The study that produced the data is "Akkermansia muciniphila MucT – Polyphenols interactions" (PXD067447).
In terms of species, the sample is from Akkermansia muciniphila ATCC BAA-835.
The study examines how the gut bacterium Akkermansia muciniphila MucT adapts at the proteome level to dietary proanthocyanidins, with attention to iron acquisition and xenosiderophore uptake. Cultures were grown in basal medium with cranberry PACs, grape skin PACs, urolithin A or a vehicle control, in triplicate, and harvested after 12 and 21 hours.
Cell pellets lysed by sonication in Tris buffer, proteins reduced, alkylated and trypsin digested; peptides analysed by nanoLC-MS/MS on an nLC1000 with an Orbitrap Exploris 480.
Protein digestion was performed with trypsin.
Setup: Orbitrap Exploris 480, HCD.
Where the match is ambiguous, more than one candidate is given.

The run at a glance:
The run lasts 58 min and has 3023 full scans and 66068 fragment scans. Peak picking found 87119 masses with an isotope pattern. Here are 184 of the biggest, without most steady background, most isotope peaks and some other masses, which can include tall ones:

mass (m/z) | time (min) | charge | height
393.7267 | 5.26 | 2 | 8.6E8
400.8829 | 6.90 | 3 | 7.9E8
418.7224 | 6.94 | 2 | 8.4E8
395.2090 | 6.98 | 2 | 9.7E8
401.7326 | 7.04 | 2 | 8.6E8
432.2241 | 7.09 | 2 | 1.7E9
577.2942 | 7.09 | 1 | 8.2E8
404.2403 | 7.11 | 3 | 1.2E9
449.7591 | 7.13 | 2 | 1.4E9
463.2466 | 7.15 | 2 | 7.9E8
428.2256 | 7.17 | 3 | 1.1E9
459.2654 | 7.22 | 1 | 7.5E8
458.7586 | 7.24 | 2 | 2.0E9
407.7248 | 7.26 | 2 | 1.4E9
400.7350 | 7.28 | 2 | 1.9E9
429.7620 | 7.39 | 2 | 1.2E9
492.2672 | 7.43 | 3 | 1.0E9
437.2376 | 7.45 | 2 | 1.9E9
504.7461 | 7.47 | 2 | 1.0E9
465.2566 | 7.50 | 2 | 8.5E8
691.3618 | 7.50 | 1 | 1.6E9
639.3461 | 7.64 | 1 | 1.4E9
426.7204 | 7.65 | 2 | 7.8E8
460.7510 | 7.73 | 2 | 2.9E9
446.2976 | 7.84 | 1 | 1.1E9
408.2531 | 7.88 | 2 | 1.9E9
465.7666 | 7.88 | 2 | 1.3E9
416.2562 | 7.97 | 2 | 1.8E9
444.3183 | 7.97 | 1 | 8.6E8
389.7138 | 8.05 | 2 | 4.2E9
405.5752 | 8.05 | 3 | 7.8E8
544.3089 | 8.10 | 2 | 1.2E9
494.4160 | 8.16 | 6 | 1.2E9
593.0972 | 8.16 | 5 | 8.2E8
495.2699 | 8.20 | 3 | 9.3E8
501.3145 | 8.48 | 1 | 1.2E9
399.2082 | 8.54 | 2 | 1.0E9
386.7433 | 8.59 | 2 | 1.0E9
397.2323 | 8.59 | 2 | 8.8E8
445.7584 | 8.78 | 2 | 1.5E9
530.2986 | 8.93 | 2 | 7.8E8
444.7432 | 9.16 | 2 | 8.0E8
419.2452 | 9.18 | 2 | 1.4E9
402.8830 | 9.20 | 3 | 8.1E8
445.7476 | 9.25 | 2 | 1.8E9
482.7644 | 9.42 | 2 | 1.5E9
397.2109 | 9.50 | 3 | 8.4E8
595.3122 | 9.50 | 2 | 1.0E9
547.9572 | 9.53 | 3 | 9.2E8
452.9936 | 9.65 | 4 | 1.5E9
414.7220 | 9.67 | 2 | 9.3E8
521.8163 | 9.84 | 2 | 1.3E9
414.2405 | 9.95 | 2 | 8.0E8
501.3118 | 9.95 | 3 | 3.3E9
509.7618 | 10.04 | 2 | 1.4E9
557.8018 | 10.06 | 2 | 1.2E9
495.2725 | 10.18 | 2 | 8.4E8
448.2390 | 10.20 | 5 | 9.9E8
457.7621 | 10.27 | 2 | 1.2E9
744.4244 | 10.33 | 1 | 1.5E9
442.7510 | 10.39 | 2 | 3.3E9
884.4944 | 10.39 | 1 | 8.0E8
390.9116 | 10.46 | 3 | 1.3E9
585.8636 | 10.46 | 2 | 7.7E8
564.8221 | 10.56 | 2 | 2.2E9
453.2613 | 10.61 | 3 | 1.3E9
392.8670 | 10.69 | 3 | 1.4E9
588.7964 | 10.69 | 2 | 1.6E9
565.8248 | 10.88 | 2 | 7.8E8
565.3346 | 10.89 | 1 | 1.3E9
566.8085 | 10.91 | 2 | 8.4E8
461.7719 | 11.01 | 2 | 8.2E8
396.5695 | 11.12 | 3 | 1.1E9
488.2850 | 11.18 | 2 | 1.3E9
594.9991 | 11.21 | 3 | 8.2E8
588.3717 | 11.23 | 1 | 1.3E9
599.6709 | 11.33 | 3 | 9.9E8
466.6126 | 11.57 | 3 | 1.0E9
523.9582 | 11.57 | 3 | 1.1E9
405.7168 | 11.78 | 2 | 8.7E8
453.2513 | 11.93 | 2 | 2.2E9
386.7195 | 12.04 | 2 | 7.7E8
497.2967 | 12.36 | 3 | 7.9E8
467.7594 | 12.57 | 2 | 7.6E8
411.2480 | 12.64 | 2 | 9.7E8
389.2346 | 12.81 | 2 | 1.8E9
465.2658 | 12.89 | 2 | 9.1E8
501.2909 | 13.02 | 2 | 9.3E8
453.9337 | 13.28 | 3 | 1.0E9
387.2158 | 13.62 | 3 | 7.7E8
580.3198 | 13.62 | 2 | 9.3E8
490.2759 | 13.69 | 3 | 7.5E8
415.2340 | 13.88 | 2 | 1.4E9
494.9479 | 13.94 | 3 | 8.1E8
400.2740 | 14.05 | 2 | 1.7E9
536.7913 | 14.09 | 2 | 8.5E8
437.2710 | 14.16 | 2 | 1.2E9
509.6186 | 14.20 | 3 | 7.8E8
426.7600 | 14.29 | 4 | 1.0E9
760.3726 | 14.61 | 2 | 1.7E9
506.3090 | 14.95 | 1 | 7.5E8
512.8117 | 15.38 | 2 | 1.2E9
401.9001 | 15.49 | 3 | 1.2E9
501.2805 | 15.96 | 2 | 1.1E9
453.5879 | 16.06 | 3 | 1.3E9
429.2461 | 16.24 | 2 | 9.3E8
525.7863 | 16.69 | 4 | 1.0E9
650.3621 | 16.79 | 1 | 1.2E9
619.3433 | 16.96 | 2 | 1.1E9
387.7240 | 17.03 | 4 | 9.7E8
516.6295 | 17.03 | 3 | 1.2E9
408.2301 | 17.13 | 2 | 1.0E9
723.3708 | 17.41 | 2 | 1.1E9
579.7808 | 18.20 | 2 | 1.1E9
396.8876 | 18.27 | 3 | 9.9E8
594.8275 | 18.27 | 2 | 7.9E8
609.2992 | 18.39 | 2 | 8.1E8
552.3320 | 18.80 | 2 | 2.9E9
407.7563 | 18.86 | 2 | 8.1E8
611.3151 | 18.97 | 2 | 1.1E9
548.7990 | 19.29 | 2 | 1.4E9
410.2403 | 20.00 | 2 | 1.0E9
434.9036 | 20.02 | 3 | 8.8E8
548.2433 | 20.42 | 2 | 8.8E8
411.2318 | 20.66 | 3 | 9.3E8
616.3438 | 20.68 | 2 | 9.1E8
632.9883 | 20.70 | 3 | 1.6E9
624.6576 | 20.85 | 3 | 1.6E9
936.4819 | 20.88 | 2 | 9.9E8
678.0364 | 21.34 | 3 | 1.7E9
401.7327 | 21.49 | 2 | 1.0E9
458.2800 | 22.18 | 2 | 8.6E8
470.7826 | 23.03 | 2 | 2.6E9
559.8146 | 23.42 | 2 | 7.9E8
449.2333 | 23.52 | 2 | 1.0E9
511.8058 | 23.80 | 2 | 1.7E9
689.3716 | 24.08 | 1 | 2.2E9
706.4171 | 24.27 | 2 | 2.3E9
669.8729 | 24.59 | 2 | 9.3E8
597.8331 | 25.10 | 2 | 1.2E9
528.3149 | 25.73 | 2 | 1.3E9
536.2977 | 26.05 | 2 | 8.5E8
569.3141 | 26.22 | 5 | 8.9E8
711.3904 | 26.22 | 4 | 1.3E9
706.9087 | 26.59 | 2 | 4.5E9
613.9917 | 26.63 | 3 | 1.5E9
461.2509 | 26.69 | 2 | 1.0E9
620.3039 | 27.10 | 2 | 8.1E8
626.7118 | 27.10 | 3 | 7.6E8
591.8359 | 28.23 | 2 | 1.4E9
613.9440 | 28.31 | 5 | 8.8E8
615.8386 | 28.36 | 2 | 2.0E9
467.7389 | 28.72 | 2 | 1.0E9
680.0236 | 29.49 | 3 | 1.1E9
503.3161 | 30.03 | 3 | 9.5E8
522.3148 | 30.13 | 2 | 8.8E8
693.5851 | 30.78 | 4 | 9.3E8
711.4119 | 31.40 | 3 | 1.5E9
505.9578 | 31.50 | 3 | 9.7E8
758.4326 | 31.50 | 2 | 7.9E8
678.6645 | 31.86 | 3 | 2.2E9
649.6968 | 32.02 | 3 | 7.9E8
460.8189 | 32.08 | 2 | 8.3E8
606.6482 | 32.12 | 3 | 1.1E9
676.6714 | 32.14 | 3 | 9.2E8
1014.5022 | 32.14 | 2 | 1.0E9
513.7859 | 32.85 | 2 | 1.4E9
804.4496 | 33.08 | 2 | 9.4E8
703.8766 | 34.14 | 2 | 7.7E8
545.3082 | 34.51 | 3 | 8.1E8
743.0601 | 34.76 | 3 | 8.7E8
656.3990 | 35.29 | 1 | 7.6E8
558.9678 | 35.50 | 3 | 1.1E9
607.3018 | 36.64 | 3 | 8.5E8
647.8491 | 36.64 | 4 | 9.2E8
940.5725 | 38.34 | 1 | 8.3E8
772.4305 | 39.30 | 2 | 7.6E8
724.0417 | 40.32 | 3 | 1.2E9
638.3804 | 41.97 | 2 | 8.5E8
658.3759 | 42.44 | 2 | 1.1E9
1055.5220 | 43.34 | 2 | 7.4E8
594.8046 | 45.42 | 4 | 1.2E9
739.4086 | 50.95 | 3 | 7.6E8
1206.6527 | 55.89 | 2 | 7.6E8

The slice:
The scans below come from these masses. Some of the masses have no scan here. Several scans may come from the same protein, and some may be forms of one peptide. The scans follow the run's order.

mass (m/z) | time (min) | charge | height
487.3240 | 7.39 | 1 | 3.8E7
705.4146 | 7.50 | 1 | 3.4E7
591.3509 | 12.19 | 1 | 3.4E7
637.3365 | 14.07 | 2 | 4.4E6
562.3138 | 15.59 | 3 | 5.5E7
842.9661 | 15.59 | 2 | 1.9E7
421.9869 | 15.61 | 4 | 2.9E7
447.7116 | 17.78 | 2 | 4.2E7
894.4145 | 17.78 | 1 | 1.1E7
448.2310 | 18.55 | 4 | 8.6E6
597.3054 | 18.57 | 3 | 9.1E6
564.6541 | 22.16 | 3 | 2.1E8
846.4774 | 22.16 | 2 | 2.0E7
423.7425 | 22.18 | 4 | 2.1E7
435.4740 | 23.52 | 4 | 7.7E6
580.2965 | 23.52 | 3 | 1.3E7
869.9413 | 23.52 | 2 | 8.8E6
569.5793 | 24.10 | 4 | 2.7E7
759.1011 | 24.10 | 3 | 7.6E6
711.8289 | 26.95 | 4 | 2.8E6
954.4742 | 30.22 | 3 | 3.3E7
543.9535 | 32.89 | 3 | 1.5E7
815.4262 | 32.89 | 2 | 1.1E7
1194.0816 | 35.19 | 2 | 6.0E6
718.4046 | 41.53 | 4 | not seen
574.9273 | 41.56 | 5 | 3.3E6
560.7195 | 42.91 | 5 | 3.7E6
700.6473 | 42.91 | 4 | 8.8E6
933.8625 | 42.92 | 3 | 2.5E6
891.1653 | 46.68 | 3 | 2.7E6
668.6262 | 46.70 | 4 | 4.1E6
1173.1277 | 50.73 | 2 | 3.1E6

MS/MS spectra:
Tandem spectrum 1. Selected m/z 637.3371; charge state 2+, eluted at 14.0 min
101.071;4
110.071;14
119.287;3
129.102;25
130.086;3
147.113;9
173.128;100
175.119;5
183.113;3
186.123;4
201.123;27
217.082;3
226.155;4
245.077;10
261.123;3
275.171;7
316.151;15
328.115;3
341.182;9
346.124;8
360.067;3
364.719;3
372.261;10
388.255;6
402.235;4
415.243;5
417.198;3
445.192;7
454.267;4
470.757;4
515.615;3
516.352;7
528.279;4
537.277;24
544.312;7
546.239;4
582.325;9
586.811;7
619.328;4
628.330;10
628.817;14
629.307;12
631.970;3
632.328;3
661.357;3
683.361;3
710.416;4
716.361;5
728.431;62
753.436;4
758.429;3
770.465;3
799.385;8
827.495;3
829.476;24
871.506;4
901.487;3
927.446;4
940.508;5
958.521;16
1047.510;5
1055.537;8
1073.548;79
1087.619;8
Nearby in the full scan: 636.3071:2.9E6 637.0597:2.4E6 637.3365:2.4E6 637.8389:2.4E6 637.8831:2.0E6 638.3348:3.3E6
Peptide call: TVDETPDKIGAK, 99%
Source protein: Threonine--tRNA ligase (thrS, B2UMJ4)
Assignments:
- 147.113: y1
- 275.171: y3
- 388.255: y4
- 516.352: y5
- 728.431: y7
- 364.719: y7^2
- 829.476: y8
- 415.243: y8^2
- 958.521: y9
- 1073.548: y10
- 537.277: y10^2
- 586.811: y11^2
- 201.123: b2
- 316.151: b3
- 445.192: b4
- 546.239: b5
- 129.102: y1-18
- 130.086: y1-17
- 710.416: y7-18
- 940.508: y9-18
- 470.757: y9-18^2
- 1055.537: y10-18
- 183.113: b2-18
- 173.128: a2
- 417.198: a4
- 628.330: prec-18^2
- 628.817: prec-17^2
- 217.082: internal-DE-28
- 245.077: internal-DE
- 328.115: internal-DET-18
- 341.182: internal-PDK
- 346.124: internal-DET
- 454.267: internal-PDKI
- 582.325: internal-PDKIGA

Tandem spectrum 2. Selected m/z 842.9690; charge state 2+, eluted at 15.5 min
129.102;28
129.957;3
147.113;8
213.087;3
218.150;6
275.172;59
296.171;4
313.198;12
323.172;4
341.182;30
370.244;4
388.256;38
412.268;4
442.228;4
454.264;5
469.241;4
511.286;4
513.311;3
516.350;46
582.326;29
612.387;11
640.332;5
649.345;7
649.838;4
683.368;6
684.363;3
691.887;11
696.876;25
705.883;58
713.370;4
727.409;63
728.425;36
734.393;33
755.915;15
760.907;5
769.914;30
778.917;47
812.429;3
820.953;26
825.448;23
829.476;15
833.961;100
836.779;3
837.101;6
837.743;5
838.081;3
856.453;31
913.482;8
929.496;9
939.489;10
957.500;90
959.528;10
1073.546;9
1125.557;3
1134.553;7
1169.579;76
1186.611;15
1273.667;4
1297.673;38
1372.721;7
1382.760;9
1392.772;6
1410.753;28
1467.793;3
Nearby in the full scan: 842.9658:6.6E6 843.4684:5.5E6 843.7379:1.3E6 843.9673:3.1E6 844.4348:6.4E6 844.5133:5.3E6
Relative to scan 1, the neutral mass is about 411.26 Da heavier. Shared peaks include that scan's y1, y3, y4, y5, y7, y8 and y10. Moved by the same mass: that scan's b2 to 612.387 (b6 here), b3 to 727.409 (b7 here), b4 to 856.453 (b8 here), b5 to 957.500 (b9 here).
Peptide call: GVRVTVDETPDKIGAK, 99%
Source protein: Threonine--tRNA ligase (thrS, B2UMJ4)
Assignments:
- 147.113: y1
- 218.150: y2
- 275.172: y3
- 388.256: y4
- 516.350: y5
- 728.425: y7
- 829.476: y8
- 1073.546: y10
- 1273.667: y12
- 1372.721: y13
- 313.198: b3
- 412.268: b4
- 513.311: b5
- 612.387: b6
- 727.409: b7
- 856.453: b8
- 957.500: b9
- 1169.579: b11
- 1297.673: b12
- 649.345: b12^2
- 1410.753: b13
- 705.883: b13^2
- 734.393: b14^2
- 769.914: b15^2
- 370.244: y4-18
- 755.915: y14-18^2
- 296.171: b3-17
- 939.489: b9-18
- 640.332: b12-18^2
- 696.876: b13-18^2
- 760.907: b15-18^2
- 129.102: a2
- 1382.760: a13
- 833.961: prec-18^2
- 213.087: internal-PD
- 341.182: internal-PDK
- 442.228: internal-TPDK
- 454.264: internal-PDKI
- 511.286: internal-PDKIG
- 582.326: internal-PDKIGA

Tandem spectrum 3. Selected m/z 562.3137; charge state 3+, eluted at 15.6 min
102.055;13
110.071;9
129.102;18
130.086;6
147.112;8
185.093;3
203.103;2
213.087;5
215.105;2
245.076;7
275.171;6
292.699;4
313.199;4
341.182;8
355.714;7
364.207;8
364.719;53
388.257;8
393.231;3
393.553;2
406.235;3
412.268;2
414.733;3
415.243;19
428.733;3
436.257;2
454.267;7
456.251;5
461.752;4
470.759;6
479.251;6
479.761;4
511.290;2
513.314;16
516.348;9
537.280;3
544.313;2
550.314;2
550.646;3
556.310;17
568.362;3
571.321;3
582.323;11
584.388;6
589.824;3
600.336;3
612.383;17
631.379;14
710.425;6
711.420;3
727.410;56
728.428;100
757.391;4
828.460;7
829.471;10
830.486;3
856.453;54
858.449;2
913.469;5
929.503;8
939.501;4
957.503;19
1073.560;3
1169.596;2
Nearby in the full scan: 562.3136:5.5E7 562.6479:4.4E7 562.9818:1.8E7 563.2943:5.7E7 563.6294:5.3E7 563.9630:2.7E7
The same neutral mass as scan 2, at another charge and at about the same time. Recurring here: that scan's b11, y1, y3, y4, y5, y7, y8 and y10.
Peptide call: GVRVTVDETPDKIGAK, 99%
Source protein: Threonine--tRNA ligase (thrS, B2UMJ4)
Assignments:
- 147.112: y1
- 275.171: y3
- 388.257: y4
- 516.348: y5
- 631.379: y6
- 728.428: y7
- 364.719: y7^2
- 829.471: y8
- 415.243: y8^2
- 479.761: y9^2
- 1073.560: y10
- 537.280: y10^2
- 313.199: b3
- 412.268: b4
- 513.314: b5
- 612.383: b6
- 727.410: b7
- 364.207: b7^2
- 856.453: b8
- 428.733: b8^2
- 957.503: b9
- 479.251: b9^2
- 1169.596: b11
- 130.086: y1-17
- 710.425: y7-18
- 355.714: y7-18^2
- 406.235: y8-18^2
- 470.759: y9-18^2
- 939.501: b9-18
- 129.102: a2
- 584.388: a6
- 828.460: a8
- 929.503: a9
- 556.310: prec-18^3
- 185.093: internal-PD-28
- 213.087: internal-PD
- 215.105: internal-VD
- 245.076: internal-DE
- 341.182: internal-PDK
- 454.267: internal-PDKI
- 511.290: internal-PDKIG
- 582.323: internal-PDKIGA
- 102.055: E immonium

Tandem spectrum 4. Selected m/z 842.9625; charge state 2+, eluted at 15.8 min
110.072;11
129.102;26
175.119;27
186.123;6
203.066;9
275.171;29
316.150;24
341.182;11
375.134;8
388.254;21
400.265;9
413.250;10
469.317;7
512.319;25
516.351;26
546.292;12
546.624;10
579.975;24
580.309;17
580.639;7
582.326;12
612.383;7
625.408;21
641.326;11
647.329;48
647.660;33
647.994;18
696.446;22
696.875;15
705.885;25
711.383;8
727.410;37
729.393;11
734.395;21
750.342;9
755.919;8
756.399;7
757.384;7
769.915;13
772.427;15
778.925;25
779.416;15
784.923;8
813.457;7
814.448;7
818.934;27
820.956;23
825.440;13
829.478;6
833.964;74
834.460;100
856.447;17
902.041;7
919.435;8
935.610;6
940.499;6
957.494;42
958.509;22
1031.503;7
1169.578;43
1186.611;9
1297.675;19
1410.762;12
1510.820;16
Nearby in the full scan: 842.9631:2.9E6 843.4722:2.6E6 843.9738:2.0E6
The same neutral mass as scan 3, in a different charge state and at about the same time. Shared peaks include scan 3's b7, b8, b9, b11, y3, y4, y5 and y8.
Peptide call: GVRVTVDETPDKIGAK, 99%
Source protein: Threonine--tRNA ligase (thrS, B2UMJ4)
Assignments:
- 275.171: y3
- 388.254: y4
- 516.351: y5
- 829.478: y8
- 958.509: y9
- 814.448: y15^2
- 612.383: b6
- 727.410: b7
- 856.447: b8
- 957.494: b9
- 1169.578: b11
- 1297.675: b12
- 1410.762: b13
- 705.885: b13^2
- 734.395: b14^2
- 769.915: b15^2
- 940.499: y9-18
- 1510.820: y14-18
- 755.919: y14-18^2
- 756.399: y14-17^2
- 696.875: b13-18^2
- 129.102: a2
- 833.964: prec-18^2
- 834.460: prec-17^2
- 316.150: internal-TVD
- 341.182: internal-PDK
- 582.326: internal-PDKIGA

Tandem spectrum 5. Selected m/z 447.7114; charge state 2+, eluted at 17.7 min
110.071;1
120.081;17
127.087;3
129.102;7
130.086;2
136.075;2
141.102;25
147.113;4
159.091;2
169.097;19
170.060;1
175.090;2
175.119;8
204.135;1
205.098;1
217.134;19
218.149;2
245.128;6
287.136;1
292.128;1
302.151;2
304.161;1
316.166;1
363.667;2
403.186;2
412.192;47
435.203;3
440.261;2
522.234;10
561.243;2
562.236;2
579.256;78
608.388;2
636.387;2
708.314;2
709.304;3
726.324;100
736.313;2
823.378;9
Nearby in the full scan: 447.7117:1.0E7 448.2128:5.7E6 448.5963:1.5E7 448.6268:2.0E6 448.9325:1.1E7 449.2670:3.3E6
Peptide call: APFGSMER, 99%
Source protein: Threonine--tRNA ligase (thrS, B2UMJ4)
Assignments:
- 175.119: y1
- 304.161: y2
- 435.203: y3
- 522.234: y4
- 579.256: y5
- 726.324: y6
- 363.667: y6^2
- 823.378: y7
- 412.192: y7^2
- 169.097: b2
- 316.166: b3
- 287.136: y2-17
- 561.243: y5-18
- 708.314: y6-18
- 709.304: y6-17
- 403.186: y7-18^2
- 141.102: a2
- 205.098: internal-FG
- 217.134: internal-PF-28
- 245.128: internal-PF
- 292.128: internal-FGS
- 302.151: internal-PFG
- 120.081: F immonium

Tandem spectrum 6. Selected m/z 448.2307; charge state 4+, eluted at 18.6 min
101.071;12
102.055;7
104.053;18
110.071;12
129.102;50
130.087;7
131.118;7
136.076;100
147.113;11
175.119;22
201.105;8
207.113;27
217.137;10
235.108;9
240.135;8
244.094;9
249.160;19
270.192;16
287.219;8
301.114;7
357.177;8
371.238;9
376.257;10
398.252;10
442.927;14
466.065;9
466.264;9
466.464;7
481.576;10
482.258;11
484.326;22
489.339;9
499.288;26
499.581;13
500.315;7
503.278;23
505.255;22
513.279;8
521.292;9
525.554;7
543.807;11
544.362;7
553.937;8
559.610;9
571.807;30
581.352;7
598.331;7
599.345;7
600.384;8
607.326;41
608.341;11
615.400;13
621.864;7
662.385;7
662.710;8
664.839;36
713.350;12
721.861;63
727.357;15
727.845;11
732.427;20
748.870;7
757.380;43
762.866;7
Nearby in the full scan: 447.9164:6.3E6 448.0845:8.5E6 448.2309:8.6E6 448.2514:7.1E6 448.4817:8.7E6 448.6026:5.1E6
Peptide call: IYANDAHSYRDLPVR, 99%
Source protein: Threonine--tRNA ligase (thrS, B2UMJ4)
Assignments:
- 175.119: y1
- 371.238: y3
- 484.326: y4
- 599.345: y5
- 503.278: y8^2
- 571.807: y9^2
- 607.326: y10^2
- 664.839: y11^2
- 721.861: y12^2
- 481.576: y12^3
- 757.380: y13^2
- 505.255: y13^3
- 559.610: y14^3
- 713.350: y12-17^2
- 748.870: y13-17^2
- 249.160: a2
- 207.113: internal-YA-28
- 235.108: internal-YA
- 301.114: internal-AND
- 110.071: H immonium
- 136.076: Y immonium
Likely also present: KEQLIDQLTKK [z=3] - y1 147.113, y3 376.257, y4 489.339, b4 499.288, y6 732.427

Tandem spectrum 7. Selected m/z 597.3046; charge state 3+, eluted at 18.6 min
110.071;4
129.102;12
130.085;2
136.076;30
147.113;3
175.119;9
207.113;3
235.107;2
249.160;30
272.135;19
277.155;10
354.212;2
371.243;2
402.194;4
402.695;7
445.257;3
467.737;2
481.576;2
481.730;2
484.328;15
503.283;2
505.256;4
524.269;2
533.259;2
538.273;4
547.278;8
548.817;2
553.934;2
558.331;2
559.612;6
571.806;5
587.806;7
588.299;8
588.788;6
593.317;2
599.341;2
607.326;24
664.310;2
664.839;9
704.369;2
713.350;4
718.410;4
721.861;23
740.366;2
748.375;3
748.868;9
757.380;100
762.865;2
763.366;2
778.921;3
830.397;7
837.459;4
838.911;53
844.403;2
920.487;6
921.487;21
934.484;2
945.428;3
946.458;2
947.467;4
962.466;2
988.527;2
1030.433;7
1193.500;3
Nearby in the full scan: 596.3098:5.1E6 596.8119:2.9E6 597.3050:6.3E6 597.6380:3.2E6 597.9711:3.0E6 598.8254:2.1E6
The same neutral mass as scan 6, in a different charge state and at about the same time. Shared peaks include that scan's y9^2, y10^2, y11^2, y12^2, y12^3, y13^2, y13^3 and y14^3.
Peptide call: IYANDAHSYRDLPVR, 99%
Source protein: Threonine--tRNA ligase (thrS, B2UMJ4)
Assignments:
- 175.119: y1
- 371.243: y3
- 484.328: y4
- 503.283: y8^2
- 571.806: y9^2
- 607.326: y10^2
- 664.839: y11^2
- 721.861: y12^2
- 481.576: y12^3
- 757.380: y13^2
- 505.256: y13^3
- 838.911: y14^2
- 559.612: y14^3
- 277.155: b2
- 354.212: y3-17
- 988.527: y8-17
- 713.350: y12-17^2
- 748.375: y13-18^2
- 748.868: y13-17^2
- 830.397: y14-17^2
- 249.160: a2
- 207.113: internal-YA-28
- 235.107: internal-YA
- 272.135: internal-RD
- 110.071: H immonium
- 136.076: Y immonium

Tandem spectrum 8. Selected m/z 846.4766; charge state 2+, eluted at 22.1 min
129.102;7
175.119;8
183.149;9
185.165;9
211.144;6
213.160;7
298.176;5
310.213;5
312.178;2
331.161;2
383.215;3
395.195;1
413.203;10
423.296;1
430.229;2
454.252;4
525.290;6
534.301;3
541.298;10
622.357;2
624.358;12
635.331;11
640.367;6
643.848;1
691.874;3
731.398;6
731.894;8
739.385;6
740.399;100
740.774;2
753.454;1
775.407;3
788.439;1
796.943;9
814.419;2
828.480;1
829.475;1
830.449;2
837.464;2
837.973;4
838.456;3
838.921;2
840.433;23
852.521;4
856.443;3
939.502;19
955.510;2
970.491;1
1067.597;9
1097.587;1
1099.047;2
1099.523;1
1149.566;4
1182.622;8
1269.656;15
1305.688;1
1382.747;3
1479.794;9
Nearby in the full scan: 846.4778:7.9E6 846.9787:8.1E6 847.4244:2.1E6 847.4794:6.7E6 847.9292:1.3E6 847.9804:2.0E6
Peptide call: VLPISDKVTDVAAAHR, 99%
Source protein: Threonine--tRNA ligase (thrS, B2UMJ4)
Assignments:
- 175.119: y1
- 312.178: y2
- 383.215: y3
- 454.252: y4
- 525.290: y5
- 624.358: y6
- 739.385: y7
- 840.433: y8
- 939.502: y9
- 1067.597: y10
- 534.301: y10^2
- 1182.622: y11
- 1269.656: y12
- 635.331: y12^2
- 1382.747: y13
- 691.874: y13^2
- 1479.794: y14
- 740.399: y14^2
- 796.943: y15^2
- 213.160: b2
- 310.213: b3
- 423.296: b4
- 753.454: b7
- 852.521: b8
- 731.398: y14-18^2
- 731.894: y14-17^2
- 185.165: a2
- 837.464: prec-18^2
- 183.149: internal-LP-28
- 211.144: internal-LP
- 298.176: internal-PIS
- 331.161: internal-SDK
- 413.203: internal-PISD
- 430.229: internal-SDKV
- 541.298: internal-PISDK
- 640.367: internal-PISDKV
- 837.973: prec-18^2 isotope

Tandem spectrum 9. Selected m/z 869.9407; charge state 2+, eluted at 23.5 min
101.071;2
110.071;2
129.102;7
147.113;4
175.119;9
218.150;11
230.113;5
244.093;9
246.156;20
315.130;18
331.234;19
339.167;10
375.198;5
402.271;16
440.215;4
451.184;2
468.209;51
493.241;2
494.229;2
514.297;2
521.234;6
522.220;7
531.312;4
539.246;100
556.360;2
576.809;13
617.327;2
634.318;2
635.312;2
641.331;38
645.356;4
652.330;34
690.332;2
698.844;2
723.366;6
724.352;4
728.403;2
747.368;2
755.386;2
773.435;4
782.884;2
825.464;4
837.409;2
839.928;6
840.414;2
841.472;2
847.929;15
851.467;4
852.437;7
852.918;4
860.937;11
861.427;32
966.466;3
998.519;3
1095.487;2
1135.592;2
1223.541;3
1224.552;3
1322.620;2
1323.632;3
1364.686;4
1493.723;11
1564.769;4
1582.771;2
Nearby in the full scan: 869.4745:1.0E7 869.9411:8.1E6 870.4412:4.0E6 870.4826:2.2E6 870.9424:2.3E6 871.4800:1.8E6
Peptide call: TQLDEHLERLEEAR, 99%
Source protein: Threonine--tRNA ligase (thrS, B2UMJ4)
Assignments:
- 175.119: y1
- 246.156: y2
- 375.198: y3
- 617.327: y5
- 773.435: y6
- 576.809: y9^2
- 641.331: y10^2
- 698.844: y11^2
- 755.386: y12^2
- 230.113: b2
- 837.409: b7
- 1364.686: b11
- 1493.723: b12
- 747.368: b12^2
- 1564.769: b13
- 782.884: b13^2
- 998.519: y8-17
- 1135.592: y9-17
- 690.332: y11-17^2
- 440.215: b4-18
- 860.937: prec-18^2
- 861.427: prec-17^2
- 101.071: Q immonium
- 110.071: H immonium

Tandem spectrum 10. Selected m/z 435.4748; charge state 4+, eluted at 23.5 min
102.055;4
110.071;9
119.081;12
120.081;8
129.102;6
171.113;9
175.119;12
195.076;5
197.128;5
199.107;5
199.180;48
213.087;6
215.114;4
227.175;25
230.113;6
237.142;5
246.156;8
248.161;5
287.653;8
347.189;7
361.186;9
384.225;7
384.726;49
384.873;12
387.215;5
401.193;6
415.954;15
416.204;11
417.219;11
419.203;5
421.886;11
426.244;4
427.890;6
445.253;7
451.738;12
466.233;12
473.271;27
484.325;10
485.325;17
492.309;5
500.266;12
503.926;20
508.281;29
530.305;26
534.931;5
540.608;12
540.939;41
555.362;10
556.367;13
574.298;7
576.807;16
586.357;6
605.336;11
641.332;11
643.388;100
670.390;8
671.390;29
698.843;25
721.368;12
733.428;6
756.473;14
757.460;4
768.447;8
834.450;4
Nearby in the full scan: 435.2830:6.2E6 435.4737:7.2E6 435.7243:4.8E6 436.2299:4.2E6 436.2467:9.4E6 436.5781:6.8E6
Same neutral mass as scan 9, at another charge and at about the same time. Recurring here: that scan's b2, y1, y2, y9^2, y10^2 and y11^2.
Peptide call: TQLDEHLERLEEAR, 99%
Source protein: Threonine--tRNA ligase (thrS, B2UMJ4)
Assignments:
- 175.119: y1
- 246.156: y2
- 387.215: y6^2
- 451.738: y7^2
- 508.281: y8^2
- 576.807: y9^2
- 384.873: y9^3
- 641.332: y10^2
- 427.890: y10^3
- 698.843: y11^2
- 466.233: y11^3
- 503.926: y12^3
- 230.113: b2
- 419.203: b7^2
- 213.087: b2-17
- 102.055: E immonium
- 110.071: H immonium
Likely also present: IILLNQR [z=2] - b2 227.175, y3 417.219, y4 530.305, y5 643.388, y6 756.473

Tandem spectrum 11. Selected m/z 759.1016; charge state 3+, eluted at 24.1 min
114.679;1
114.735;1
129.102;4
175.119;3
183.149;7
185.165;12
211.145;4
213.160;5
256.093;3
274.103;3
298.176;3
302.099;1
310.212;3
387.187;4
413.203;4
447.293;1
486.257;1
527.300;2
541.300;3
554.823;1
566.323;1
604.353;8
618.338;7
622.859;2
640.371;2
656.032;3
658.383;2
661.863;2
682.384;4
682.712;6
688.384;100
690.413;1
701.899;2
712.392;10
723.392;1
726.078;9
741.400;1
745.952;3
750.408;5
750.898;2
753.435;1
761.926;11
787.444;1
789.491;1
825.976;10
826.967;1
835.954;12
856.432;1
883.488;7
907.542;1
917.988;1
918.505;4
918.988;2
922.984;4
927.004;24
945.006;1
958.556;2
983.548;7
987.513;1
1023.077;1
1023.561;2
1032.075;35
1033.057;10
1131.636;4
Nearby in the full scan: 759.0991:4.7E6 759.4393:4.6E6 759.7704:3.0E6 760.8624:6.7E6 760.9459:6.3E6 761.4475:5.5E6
Compared with scan 8, this peptide measures about 583.34 Da heavier. The peaks in common include that scan's b2, b3 and y1. Moved by the same mass, divided by the ion's charge: scan 8's y10^2 to 825.976 (y16^2 here), y12^2 to 927.004 (y18^2 here), y13^2 to 983.548 (y19^2 here), y14^2 to 1032.075 (y20^2 here).
Peptide call: VLPISDKVTDVAAAHRTALAAR, 99%
Source protein: Threonine--tRNA ligase (thrS, B2UMJ4)
Assignments:
- 175.119: y1
- 554.823: y11^2
- 604.353: y12^2
- 661.863: y13^2
- 712.392: y14^2
- 761.926: y15^2
- 825.976: y16^2
- 883.488: y17^2
- 927.004: y18^2
- 983.548: y19^2
- 656.032: y19^3
- 1032.075: y20^2
- 688.384: y20^3
- 726.078: y21^3
- 213.160: b2
- 310.212: b3
- 917.988: y18-18^2
- 1023.077: y20-18^2
- 1023.561: y20-17^2
- 682.384: b14-17^2
- 750.408: b15-18^2
- 750.898: b15-17^2
- 185.165: a2
- 753.435: prec-17^3
- 183.149: internal-LP-28
- 211.145: internal-LP
- 298.176: internal-PIS
- 387.187: internal-TDVA
- 413.203: internal-PISD
- 541.300: internal-PISDK
- 640.371: internal-PISDKV

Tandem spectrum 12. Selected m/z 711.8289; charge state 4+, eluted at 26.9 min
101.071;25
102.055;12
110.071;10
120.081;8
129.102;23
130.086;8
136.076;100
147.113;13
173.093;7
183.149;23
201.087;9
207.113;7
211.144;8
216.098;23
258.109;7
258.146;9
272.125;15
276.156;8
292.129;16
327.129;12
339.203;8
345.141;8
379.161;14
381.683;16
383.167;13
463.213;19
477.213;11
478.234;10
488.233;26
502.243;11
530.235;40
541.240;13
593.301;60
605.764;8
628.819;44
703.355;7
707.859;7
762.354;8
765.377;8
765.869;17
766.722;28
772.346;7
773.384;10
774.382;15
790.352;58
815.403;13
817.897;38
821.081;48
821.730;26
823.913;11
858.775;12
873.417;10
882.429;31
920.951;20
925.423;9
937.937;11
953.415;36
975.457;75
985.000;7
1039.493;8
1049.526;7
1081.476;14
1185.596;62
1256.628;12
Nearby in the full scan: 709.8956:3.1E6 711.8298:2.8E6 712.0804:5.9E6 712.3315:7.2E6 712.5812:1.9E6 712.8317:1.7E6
Peptide call: TSGHFPYYQESQYAPIPERDAMEK, 99%
Source protein: Threonine--tRNA ligase (thrS, B2UMJ4)
Assignments:
- 147.113: y1
- 276.156: y2
- 478.234: y4
- 975.457: y8
- 488.233: y8^2
- 1185.596: y10
- 593.301: y10^2
- 1256.628: y11
- 628.819: y11^2
- 774.382: y13^2
- 817.897: y14^2
- 383.167: b4
- 530.235: b5
- 790.352: b7
- 953.415: b8
- 477.213: b8^2
- 1081.476: b9
- 541.240: b9^2
- 605.764: b10^2
- 129.102: y1-18
- 130.086: y1-17
- 258.146: y2-18
- 765.377: y13-18^2
- 765.869: y13-17^2
- 873.417: y15-18^2
- 937.937: y16-17^2
- 502.243: a5
- 762.354: a7
- 925.423: a8
- 183.149: internal-PI-28
- 211.144: internal-PI
- 216.098: internal-SQ
- 258.109: internal-QE
- 292.129: internal-YQ
- 327.129: internal-QES-18
- 345.141: internal-QES
- 379.161: internal-SQY
- 101.071: Q immonium
- 102.055: E immonium
- 110.071: H immonium
- 120.081: F immonium
- 136.076: Y immonium

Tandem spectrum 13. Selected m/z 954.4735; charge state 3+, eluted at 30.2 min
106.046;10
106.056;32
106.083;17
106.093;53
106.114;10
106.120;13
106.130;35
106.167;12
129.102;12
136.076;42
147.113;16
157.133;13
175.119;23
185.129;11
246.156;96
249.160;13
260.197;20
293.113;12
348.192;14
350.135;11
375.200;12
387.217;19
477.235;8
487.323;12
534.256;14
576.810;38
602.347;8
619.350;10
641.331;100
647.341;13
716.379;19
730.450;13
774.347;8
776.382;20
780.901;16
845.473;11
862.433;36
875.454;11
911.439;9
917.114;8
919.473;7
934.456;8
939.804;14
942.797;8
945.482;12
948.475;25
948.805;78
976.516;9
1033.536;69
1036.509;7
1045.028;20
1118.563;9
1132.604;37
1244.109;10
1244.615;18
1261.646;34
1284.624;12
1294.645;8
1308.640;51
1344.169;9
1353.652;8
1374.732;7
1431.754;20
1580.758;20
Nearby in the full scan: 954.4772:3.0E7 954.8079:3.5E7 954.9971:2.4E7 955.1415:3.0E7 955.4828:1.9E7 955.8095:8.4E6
Peptide call: none found

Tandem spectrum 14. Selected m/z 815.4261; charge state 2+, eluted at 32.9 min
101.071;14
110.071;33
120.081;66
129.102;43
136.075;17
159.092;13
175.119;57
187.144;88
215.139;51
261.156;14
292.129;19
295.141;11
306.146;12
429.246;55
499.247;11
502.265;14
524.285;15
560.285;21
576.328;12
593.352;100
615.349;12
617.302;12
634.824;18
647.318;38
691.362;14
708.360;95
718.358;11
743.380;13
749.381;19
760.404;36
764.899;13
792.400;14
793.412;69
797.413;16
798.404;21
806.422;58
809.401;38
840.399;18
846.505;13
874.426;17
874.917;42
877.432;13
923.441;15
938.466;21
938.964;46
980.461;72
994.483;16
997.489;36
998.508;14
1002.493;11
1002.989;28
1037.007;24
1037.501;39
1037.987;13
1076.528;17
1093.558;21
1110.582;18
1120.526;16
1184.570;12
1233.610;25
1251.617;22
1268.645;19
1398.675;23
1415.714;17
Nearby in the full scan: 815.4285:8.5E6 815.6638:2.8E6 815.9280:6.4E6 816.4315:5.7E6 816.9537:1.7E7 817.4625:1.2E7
Peptide call: TIFGTLGMTDYRVR, 99%
Source protein: Threonine--tRNA ligase (thrS, B2UMJ4)
Assignments:
- 175.119: y1
- 593.352: y4
- 997.489: y8
- 499.247: y8^2
- 1110.582: y9
- 1268.645: y11
- 634.824: y11^2
- 1415.714: y12
- 708.360: y12^2
- 764.899: y13^2
- 215.139: b2
- 1037.501: b10
- 576.328: y4-17
- 792.400: y6-17
- 923.441: y7-17
- 980.461: y8-17
- 1251.617: y11-17
- 1398.675: y12-17
- 502.265: b5-18
- 615.349: b6-18
- 187.144: a2
- 806.422: prec-18^2
- 306.146: internal-FGT
- 120.081: F immonium
- 136.075: Y immonium

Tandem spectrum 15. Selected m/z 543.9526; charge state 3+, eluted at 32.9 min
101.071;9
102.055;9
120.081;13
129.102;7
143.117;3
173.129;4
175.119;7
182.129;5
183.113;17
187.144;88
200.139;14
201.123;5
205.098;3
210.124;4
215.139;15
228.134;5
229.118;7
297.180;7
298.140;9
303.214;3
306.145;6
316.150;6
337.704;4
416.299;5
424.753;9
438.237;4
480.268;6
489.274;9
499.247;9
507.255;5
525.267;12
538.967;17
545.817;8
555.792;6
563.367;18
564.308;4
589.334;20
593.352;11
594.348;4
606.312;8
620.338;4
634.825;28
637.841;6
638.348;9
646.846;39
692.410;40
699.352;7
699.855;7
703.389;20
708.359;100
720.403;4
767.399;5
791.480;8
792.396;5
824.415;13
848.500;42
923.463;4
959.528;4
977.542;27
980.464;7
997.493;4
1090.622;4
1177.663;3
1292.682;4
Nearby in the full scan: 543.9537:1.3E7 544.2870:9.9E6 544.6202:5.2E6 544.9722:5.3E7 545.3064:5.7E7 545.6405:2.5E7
The same neutral mass as scan 14, at another charge and at about the same time. Shared peaks include scan 14's b2, y1, y4, y8, y8^2, y11^2 and y12^2.
Peptide call: TIFGTLGMTDYRVR, 99%
Source protein: Threonine--tRNA ligase (thrS, B2UMJ4)
Assignments:
- 175.119: y1
- 593.352: y4
- 297.180: y4^2
- 997.493: y8
- 499.247: y8^2
- 555.792: y9^2
- 606.312: y10^2
- 634.825: y11^2
- 708.359: y12^2
- 215.139: b2
- 792.396: y6-17
- 980.464: y8-17
- 699.352: y12-18^2
- 187.144: a2
- 205.098: internal-FG
- 306.145: internal-FGT
- 120.081: F immonium
- 699.855: y12-18^2 isotope

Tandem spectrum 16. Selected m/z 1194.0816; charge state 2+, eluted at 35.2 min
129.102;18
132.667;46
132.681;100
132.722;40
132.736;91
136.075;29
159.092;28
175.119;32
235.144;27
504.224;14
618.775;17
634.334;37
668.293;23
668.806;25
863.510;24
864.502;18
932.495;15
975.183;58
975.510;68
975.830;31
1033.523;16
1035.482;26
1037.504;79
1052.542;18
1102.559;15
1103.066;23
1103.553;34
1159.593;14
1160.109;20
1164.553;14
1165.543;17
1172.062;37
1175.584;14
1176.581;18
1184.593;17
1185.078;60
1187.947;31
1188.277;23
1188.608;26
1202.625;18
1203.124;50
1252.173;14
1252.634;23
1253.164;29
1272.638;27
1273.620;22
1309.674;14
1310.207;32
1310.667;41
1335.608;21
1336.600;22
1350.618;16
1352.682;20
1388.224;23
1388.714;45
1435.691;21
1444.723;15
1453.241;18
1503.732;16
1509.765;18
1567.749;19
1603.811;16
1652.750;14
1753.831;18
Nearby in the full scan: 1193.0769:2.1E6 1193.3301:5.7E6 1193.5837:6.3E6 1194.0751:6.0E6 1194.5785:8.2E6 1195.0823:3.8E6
Peptide call: LAEFGTVYRWEQSGELGGMTR, 90%
Source protein: Threonine--tRNA ligase (thrS, B2UMJ4)
Assignments:
- 175.119: y1
- 634.334: y6
- 1035.482: y10
- 1164.553: y11
- 1350.618: y12
- 1037.504: y18^2
- 1352.682: b11
- 1567.749: b13
- 1753.831: b15
- 504.224: y5-17
- 1652.750: y14-17
- 1185.078: prec-18^2
- 136.075: Y immonium
- 159.092: W immonium

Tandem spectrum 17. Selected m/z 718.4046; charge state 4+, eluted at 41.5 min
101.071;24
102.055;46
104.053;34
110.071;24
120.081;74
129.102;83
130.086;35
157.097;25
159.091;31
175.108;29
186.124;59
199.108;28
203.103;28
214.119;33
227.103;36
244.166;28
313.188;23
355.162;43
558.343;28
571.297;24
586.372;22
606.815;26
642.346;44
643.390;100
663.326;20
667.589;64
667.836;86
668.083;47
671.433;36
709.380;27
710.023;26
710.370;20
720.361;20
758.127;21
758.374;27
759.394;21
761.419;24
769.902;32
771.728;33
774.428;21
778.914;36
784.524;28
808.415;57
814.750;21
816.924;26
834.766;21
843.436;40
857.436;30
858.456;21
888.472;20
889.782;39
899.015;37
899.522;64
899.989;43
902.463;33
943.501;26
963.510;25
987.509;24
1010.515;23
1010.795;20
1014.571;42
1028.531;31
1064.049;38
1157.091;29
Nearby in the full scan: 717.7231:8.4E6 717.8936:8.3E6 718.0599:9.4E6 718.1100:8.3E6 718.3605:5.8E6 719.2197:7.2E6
Peptide call: KLGRELGLFC(pam)IDESVGQGLILWKPK, 30%; something else, 70%
Source protein: Threonine--tRNA ligase (thrS, B2UMJ4), if the peptide is right
Assignments:
- 244.166: y2
- 558.343: y4
- 671.433: y5
- 816.924: b14^2
- 987.509: b18^2
- 129.102: y1-18
- 130.086: y1-17
- 808.415: b14-17^2
- 101.071: Q immonium
- 102.055: E immonium
- 120.081: F immonium
- 159.091: W immonium

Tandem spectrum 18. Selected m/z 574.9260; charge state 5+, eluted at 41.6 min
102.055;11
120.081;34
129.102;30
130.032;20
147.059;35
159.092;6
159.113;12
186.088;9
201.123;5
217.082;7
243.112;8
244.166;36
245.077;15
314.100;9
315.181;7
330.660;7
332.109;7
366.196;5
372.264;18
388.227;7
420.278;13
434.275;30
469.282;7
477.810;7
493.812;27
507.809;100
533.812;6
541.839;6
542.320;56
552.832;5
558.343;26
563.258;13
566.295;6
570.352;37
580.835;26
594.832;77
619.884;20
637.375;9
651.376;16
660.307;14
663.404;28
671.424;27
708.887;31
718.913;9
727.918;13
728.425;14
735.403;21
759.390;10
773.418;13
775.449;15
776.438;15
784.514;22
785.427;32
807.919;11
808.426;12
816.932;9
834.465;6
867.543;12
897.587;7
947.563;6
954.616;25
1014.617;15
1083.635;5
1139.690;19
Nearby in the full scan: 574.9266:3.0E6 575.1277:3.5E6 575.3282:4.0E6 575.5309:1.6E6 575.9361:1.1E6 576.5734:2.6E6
Peptide call: KLGRELGLFC(pam)IDESVGQGLILWKPK, 90%
Source protein: Threonine--tRNA ligase (thrS, B2UMJ4)
Assignments:
- 244.166: y2
- 372.264: y3
- 558.343: y4
- 671.424: y5
- 784.514: y6
- 897.587: y7
- 954.616: y8
- 477.810: y8^2
- 541.839: y9^2
- 1139.690: y10
- 570.352: y10^2
- 619.884: y11^2
- 663.404: y12^2
- 727.918: y13^2
- 785.427: y14^2
- 867.543: b8
- 434.275: b8^2
- 1014.617: b9
- 507.809: b9^2
- 594.832: b10^2
- 651.376: b11^2
- 708.887: b12^2
- 773.418: b13^2
- 816.932: b14^2
- 129.102: y1-18
- 718.913: y13-18^2
- 776.438: y14-18^2
- 807.919: b14-18^2
- 808.426: b14-17^2
- 186.088: internal-GQ
- 217.082: internal-ES
- 245.077: internal-DE
- 314.100: internal-DES-18
- 315.181: internal-WK
- 332.109: internal-DES
- 102.055: E immonium
- 120.081: F immonium
- 159.092: W immonium
- 728.425: y13^2 isotope

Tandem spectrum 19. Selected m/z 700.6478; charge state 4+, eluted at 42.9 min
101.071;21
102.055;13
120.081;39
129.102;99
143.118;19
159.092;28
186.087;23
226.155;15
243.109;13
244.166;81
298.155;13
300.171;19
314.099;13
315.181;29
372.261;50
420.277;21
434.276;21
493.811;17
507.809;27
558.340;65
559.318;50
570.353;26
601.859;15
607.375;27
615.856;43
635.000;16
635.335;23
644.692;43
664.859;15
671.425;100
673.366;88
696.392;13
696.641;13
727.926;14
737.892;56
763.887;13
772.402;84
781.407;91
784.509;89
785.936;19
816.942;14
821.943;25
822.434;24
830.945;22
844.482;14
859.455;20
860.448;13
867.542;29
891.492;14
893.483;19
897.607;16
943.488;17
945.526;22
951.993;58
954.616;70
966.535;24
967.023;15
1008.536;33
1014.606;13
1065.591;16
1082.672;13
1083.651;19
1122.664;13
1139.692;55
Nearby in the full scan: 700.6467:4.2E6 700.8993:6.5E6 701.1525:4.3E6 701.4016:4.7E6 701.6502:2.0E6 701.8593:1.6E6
Against scan 18, the neutral mass is about 71.03 Da lighter. The peaks in common include that scan's y3, y4, y5, y6, y8, y10, y10^2 and y13^2. Shifted by that mass, divided by the ion's charge: that scan's b10^2 to 559.318, b11^2 to 615.856, b12^2 to 673.366, b13^2 to 737.892, b14^2 to 781.407.
Peptide call: KLGRELGLFCIDESVGQGLILWKPK, 99%
Source protein: Threonine--tRNA ligase (thrS, B2UMJ4)
Assignments:
- 244.166: y2
- 372.261: y3
- 558.340: y4
- 671.425: y5
- 784.509: y6
- 954.616: y8
- 1082.672: y9
- 1139.692: y10
- 570.353: y10^2
- 727.926: y13^2
- 893.483: y16^2
- 967.023: y17^2
- 867.542: b8
- 434.276: b8^2
- 1014.606: b9
- 507.809: b9^2
- 559.318: b10^2
- 615.856: b11^2
- 673.366: b12^2
- 737.892: b13^2
- 781.407: b14^2
- 830.945: b15^2
- 859.455: b16^2
- 951.993: b18^2
- 635.000: b18^3
- 1008.536: b19^2
- 129.102: y1-18
- 226.155: y2-18
- 1122.664: y10-17
- 664.859: b12-17^2
- 772.402: b14-18^2
- 821.943: b15-18^2
- 822.434: b15-17^2
- 943.488: b18-17^2
- 696.392: prec-17^4
- 186.087: internal-GQ
- 243.109: internal-GQG
- 300.171: internal-LW
- 315.181: internal-WK
- 101.071: Q immonium
- 102.055: E immonium
- 120.081: F immonium
- 159.092: W immonium
- 635.335: b18^3 isotope
- 696.641: prec-17^4 isotope

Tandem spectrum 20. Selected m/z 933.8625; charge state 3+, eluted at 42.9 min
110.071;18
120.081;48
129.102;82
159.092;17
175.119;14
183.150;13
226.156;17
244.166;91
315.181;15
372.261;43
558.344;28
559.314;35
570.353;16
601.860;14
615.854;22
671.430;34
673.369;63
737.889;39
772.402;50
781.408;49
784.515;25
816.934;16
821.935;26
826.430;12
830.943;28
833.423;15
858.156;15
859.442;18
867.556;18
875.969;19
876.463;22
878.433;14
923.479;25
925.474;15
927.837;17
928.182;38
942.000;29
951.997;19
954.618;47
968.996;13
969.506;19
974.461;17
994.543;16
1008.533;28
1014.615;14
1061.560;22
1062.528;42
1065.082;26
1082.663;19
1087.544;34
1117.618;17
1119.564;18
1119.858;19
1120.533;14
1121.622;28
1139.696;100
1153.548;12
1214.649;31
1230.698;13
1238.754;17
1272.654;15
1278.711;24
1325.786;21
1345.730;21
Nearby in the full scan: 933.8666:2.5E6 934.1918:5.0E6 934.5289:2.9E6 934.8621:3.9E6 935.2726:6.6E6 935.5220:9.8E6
The same neutral mass as scan 19, in a different charge state and at about the same time. The peaks in common include scan 19's y3, y4, y5, y6, y8, y9, y10 and y10^2.
Peptide call: KLGRELGLFCIDESVGQGLILWKPK, 99%
Source protein: Threonine--tRNA ligase (thrS, B2UMJ4)
Assignments:
- 244.166: y2
- 372.261: y3
- 558.344: y4
- 671.430: y5
- 784.515: y6
- 954.618: y8
- 1082.663: y9
- 1139.696: y10
- 570.353: y10^2
- 1238.754: y11
- 1325.786: y12
- 867.556: b8
- 1014.615: b9
- 1117.618: b10
- 559.314: b10^2
- 1230.698: b11
- 615.854: b11^2
- 1345.730: b12
- 673.369: b12^2
- 737.889: b13^2
- 781.408: b14^2
- 830.943: b15^2
- 859.442: b16^2
- 923.479: b17^2
- 951.997: b18^2
- 1008.533: b19^2
- 1065.082: b20^2
- 1121.622: b21^2
- 1214.649: b22^2
- 1278.711: b23^2
- 129.102: y1-18
- 226.156: y2-18
- 772.402: b14-18^2
- 821.935: b15-18^2
- 927.837: prec-18^3
- 928.182: prec-17^3
- 315.181: internal-WK
- 120.081: F immonium
- 159.092: W immonium

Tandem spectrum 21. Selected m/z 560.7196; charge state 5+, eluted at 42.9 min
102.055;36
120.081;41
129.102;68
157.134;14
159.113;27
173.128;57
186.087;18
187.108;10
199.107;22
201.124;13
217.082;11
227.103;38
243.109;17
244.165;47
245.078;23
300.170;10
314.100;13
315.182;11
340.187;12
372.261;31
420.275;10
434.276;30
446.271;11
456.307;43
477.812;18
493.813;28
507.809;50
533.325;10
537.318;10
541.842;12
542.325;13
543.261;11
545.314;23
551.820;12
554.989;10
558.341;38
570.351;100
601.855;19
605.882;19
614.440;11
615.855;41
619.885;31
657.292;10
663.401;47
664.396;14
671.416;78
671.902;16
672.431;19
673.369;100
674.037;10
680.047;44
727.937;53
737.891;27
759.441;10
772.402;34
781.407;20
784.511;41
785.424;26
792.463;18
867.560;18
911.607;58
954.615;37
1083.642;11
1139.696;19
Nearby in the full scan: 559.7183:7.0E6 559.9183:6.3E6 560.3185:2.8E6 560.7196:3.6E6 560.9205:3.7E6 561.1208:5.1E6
Same neutral mass as scan 19, in a different charge state and at about the same time. The peaks in common include scan 19's b14^2, y2, y3, y4, y6, y8, y10 and y10^2.
Peptide call: KLGRELGLFCIDESVGQGLILWKPK, 99%
Source protein: Threonine--tRNA ligase (thrS, B2UMJ4)
Assignments:
- 244.165: y2
- 372.261: y3
- 558.341: y4
- 784.511: y6
- 954.615: y8
- 477.812: y8^2
- 541.842: y9^2
- 1139.696: y10
- 570.351: y10^2
- 619.885: y11^2
- 663.401: y12^2
- 434.276: b8^2
- 507.809: b9^2
- 615.855: b11^2
- 673.369: b12^2
- 737.891: b13^2
- 781.407: b14^2
- 129.102: y1-18
- 533.325: y9-17^2
- 772.402: b14-18^2
- 159.113: internal-SV-28
- 186.087: internal-GQ
- 187.108: internal-SV
- 217.082: internal-ES
- 243.109: internal-GQG
- 245.078: internal-DE
- 300.170: internal-LW
- 315.182: internal-WK
- 102.055: E immonium
- 120.081: F immonium

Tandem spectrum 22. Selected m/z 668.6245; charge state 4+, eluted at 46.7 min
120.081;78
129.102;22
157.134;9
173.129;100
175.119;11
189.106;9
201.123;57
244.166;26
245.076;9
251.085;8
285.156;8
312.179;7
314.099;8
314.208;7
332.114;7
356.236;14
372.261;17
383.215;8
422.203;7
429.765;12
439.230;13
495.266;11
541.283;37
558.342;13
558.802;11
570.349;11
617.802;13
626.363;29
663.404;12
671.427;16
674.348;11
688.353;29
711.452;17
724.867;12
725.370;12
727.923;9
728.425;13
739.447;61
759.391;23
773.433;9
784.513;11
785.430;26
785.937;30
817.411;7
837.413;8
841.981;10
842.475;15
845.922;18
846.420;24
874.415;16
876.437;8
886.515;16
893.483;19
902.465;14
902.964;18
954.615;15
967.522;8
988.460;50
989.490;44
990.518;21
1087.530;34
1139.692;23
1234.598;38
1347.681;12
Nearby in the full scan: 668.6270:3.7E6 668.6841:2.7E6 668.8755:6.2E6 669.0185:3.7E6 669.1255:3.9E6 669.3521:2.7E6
Relative to scan 21, this peptide measures about 128.09 Da lighter. Shared peaks include scan 21's y2, y3, y4, y6, y8, y10, y10^2 and y12^2.
Peptide call: LGRELGLFCIDESVGQGLILWKPK, 99%
Source protein: Threonine--tRNA ligase (thrS, B2UMJ4)
Assignments:
- 244.166: y2
- 372.261: y3
- 558.342: y4
- 671.427: y5
- 784.513: y6
- 954.615: y8
- 1139.692: y10
- 570.349: y10^2
- 663.404: y12^2
- 727.923: y13^2
- 785.430: y14^2
- 841.981: y15^2
- 893.483: y16^2
- 626.363: b6
- 739.447: b7
- 886.515: b8
- 495.266: b9^2
- 129.102: y1-18
- 439.230: b4-17
- 711.452: a7
- 285.156: internal-VGQ
- 120.081: F immonium
- 728.425: y13^2 isotope
- 785.937: y14^2 isotope
- 842.475: y15^2 isotope
Likely also present: SLLGNATLFVNDAFGTAHR [z=3] - y1 175.119, b2 201.123, y2 312.179, b3 314.208, y3 383.215, y5 541.283, y6 688.353, y7 759.391, y8 874.415, y9 988.460, y10 1087.530, y11 1234.598, y12 1347.681

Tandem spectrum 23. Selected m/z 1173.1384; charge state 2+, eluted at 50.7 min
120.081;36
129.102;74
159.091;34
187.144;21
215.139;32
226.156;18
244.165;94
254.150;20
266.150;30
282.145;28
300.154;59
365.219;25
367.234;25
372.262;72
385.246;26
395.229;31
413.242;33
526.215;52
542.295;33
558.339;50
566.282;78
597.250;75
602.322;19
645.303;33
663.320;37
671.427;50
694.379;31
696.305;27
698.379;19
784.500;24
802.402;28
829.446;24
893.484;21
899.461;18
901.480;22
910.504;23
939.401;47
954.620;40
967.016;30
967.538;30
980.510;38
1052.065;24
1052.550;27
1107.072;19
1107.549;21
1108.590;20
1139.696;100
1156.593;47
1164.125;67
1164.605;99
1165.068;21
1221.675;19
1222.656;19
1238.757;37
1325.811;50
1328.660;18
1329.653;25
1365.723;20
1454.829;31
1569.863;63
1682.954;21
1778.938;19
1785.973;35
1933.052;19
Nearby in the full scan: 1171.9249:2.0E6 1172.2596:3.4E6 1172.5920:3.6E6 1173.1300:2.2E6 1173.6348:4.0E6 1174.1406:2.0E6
Compared with scan 22, this peptide measures about 326.21 Da lighter. The peaks in common include scan 22's y2, y3, y4, y5, y6, y8, y10 and y16^2. Moved by the same mass: that scan's b6 to 300.154 (b3 here), b7 to 413.242 (b4 here).
Peptide call: ELGLFCIDESVGQGLILWKPK, 99%
Source protein: Threonine--tRNA ligase (thrS, B2UMJ4)
Assignments:
- 244.165: y2
- 372.262: y3
- 558.339: y4
- 671.427: y5
- 784.500: y6
- 954.620: y8
- 1139.696: y10
- 1238.757: y11
- 1325.811: y12
- 1454.829: y13
- 1569.863: y14
- 1682.954: y15
- 1785.973: y16
- 893.484: y16^2
- 1933.052: y17
- 967.016: y17^2
- 1052.065: y19^2
- 1108.590: y20^2
- 300.154: b3
- 413.242: b4
- 663.320: b6
- 129.102: y1-18
- 226.156: y2-18
- 282.145: b3-18
- 395.229: b4-18
- 542.295: b5-18
- 645.303: b6-18
- 215.139: a2
- 385.246: a4
- 1164.125: prec-18^2
- 1164.605: prec-17^2
- 120.081: F immonium
- 159.091: W immonium

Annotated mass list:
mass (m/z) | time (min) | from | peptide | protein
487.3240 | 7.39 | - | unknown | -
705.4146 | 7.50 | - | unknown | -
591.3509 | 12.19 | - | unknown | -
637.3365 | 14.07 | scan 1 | TVDETPDKIGAK | thrS
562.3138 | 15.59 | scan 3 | GVRVTVDETPDKIGAK | thrS
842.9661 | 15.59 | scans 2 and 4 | GVRVTVDETPDKIGAK | thrS
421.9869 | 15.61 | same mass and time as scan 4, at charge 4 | GVRVTVDETPDKIGAK | thrS
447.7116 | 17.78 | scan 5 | APFGSMER | thrS
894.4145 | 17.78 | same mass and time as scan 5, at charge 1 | APFGSMER | thrS
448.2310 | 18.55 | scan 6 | IYANDAHSYRDLPVR | thrS
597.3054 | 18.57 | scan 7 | IYANDAHSYRDLPVR | thrS
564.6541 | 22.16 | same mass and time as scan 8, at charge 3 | VLPISDKVTDVAAAHR | thrS
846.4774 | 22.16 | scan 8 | VLPISDKVTDVAAAHR | thrS
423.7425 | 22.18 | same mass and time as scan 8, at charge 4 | VLPISDKVTDVAAAHR | thrS
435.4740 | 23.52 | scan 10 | TQLDEHLERLEEAR | thrS
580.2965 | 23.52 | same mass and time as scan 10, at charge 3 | TQLDEHLERLEEAR | thrS
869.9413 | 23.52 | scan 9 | TQLDEHLERLEEAR | thrS
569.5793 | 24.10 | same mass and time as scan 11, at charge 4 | VLPISDKVTDVAAAHRTALAAR | thrS
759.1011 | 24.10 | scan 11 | VLPISDKVTDVAAAHRTALAAR | thrS
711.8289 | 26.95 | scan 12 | TSGHFPYYQESQYAPIPERDAMEK | thrS
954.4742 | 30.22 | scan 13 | unknown | -
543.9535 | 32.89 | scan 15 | TIFGTLGMTDYRVR | thrS
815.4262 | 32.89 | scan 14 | TIFGTLGMTDYRVR | thrS
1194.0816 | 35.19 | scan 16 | LAEFGTVYRWEQSGELGGMTR | thrS
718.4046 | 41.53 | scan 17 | KLGRELGLFC(pam)IDESVGQGLILWKPK (only a guess) | thrS, if the peptide is right
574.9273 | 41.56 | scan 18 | KLGRELGLFC(pam)IDESVGQGLILWKPK | thrS
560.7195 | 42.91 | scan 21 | KLGRELGLFCIDESVGQGLILWKPK | thrS
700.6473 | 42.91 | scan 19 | KLGRELGLFCIDESVGQGLILWKPK | thrS
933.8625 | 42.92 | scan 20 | KLGRELGLFCIDESVGQGLILWKPK | thrS
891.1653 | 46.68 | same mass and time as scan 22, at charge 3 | LGRELGLFCIDESVGQGLILWKPK | thrS
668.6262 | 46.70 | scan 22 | LGRELGLFCIDESVGQGLILWKPK | thrS
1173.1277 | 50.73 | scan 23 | ELGLFCIDESVGQGLILWKPK | thrS

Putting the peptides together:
- Scans 1, 2, 3, 4, 5, 6, 7, 8, 9, 10, 11, 12, 14, 15, 16, 18, 19, 20, 21, 22 and 23: 13 peptides of Threonine--tRNA ligase (thrS, B2UMJ4). These scans cover residues 187-200, 206-230, 267-290, 326-361, 392-405, 502-509 and 533-570 of its 630 residues. Scan 17 may belong here too.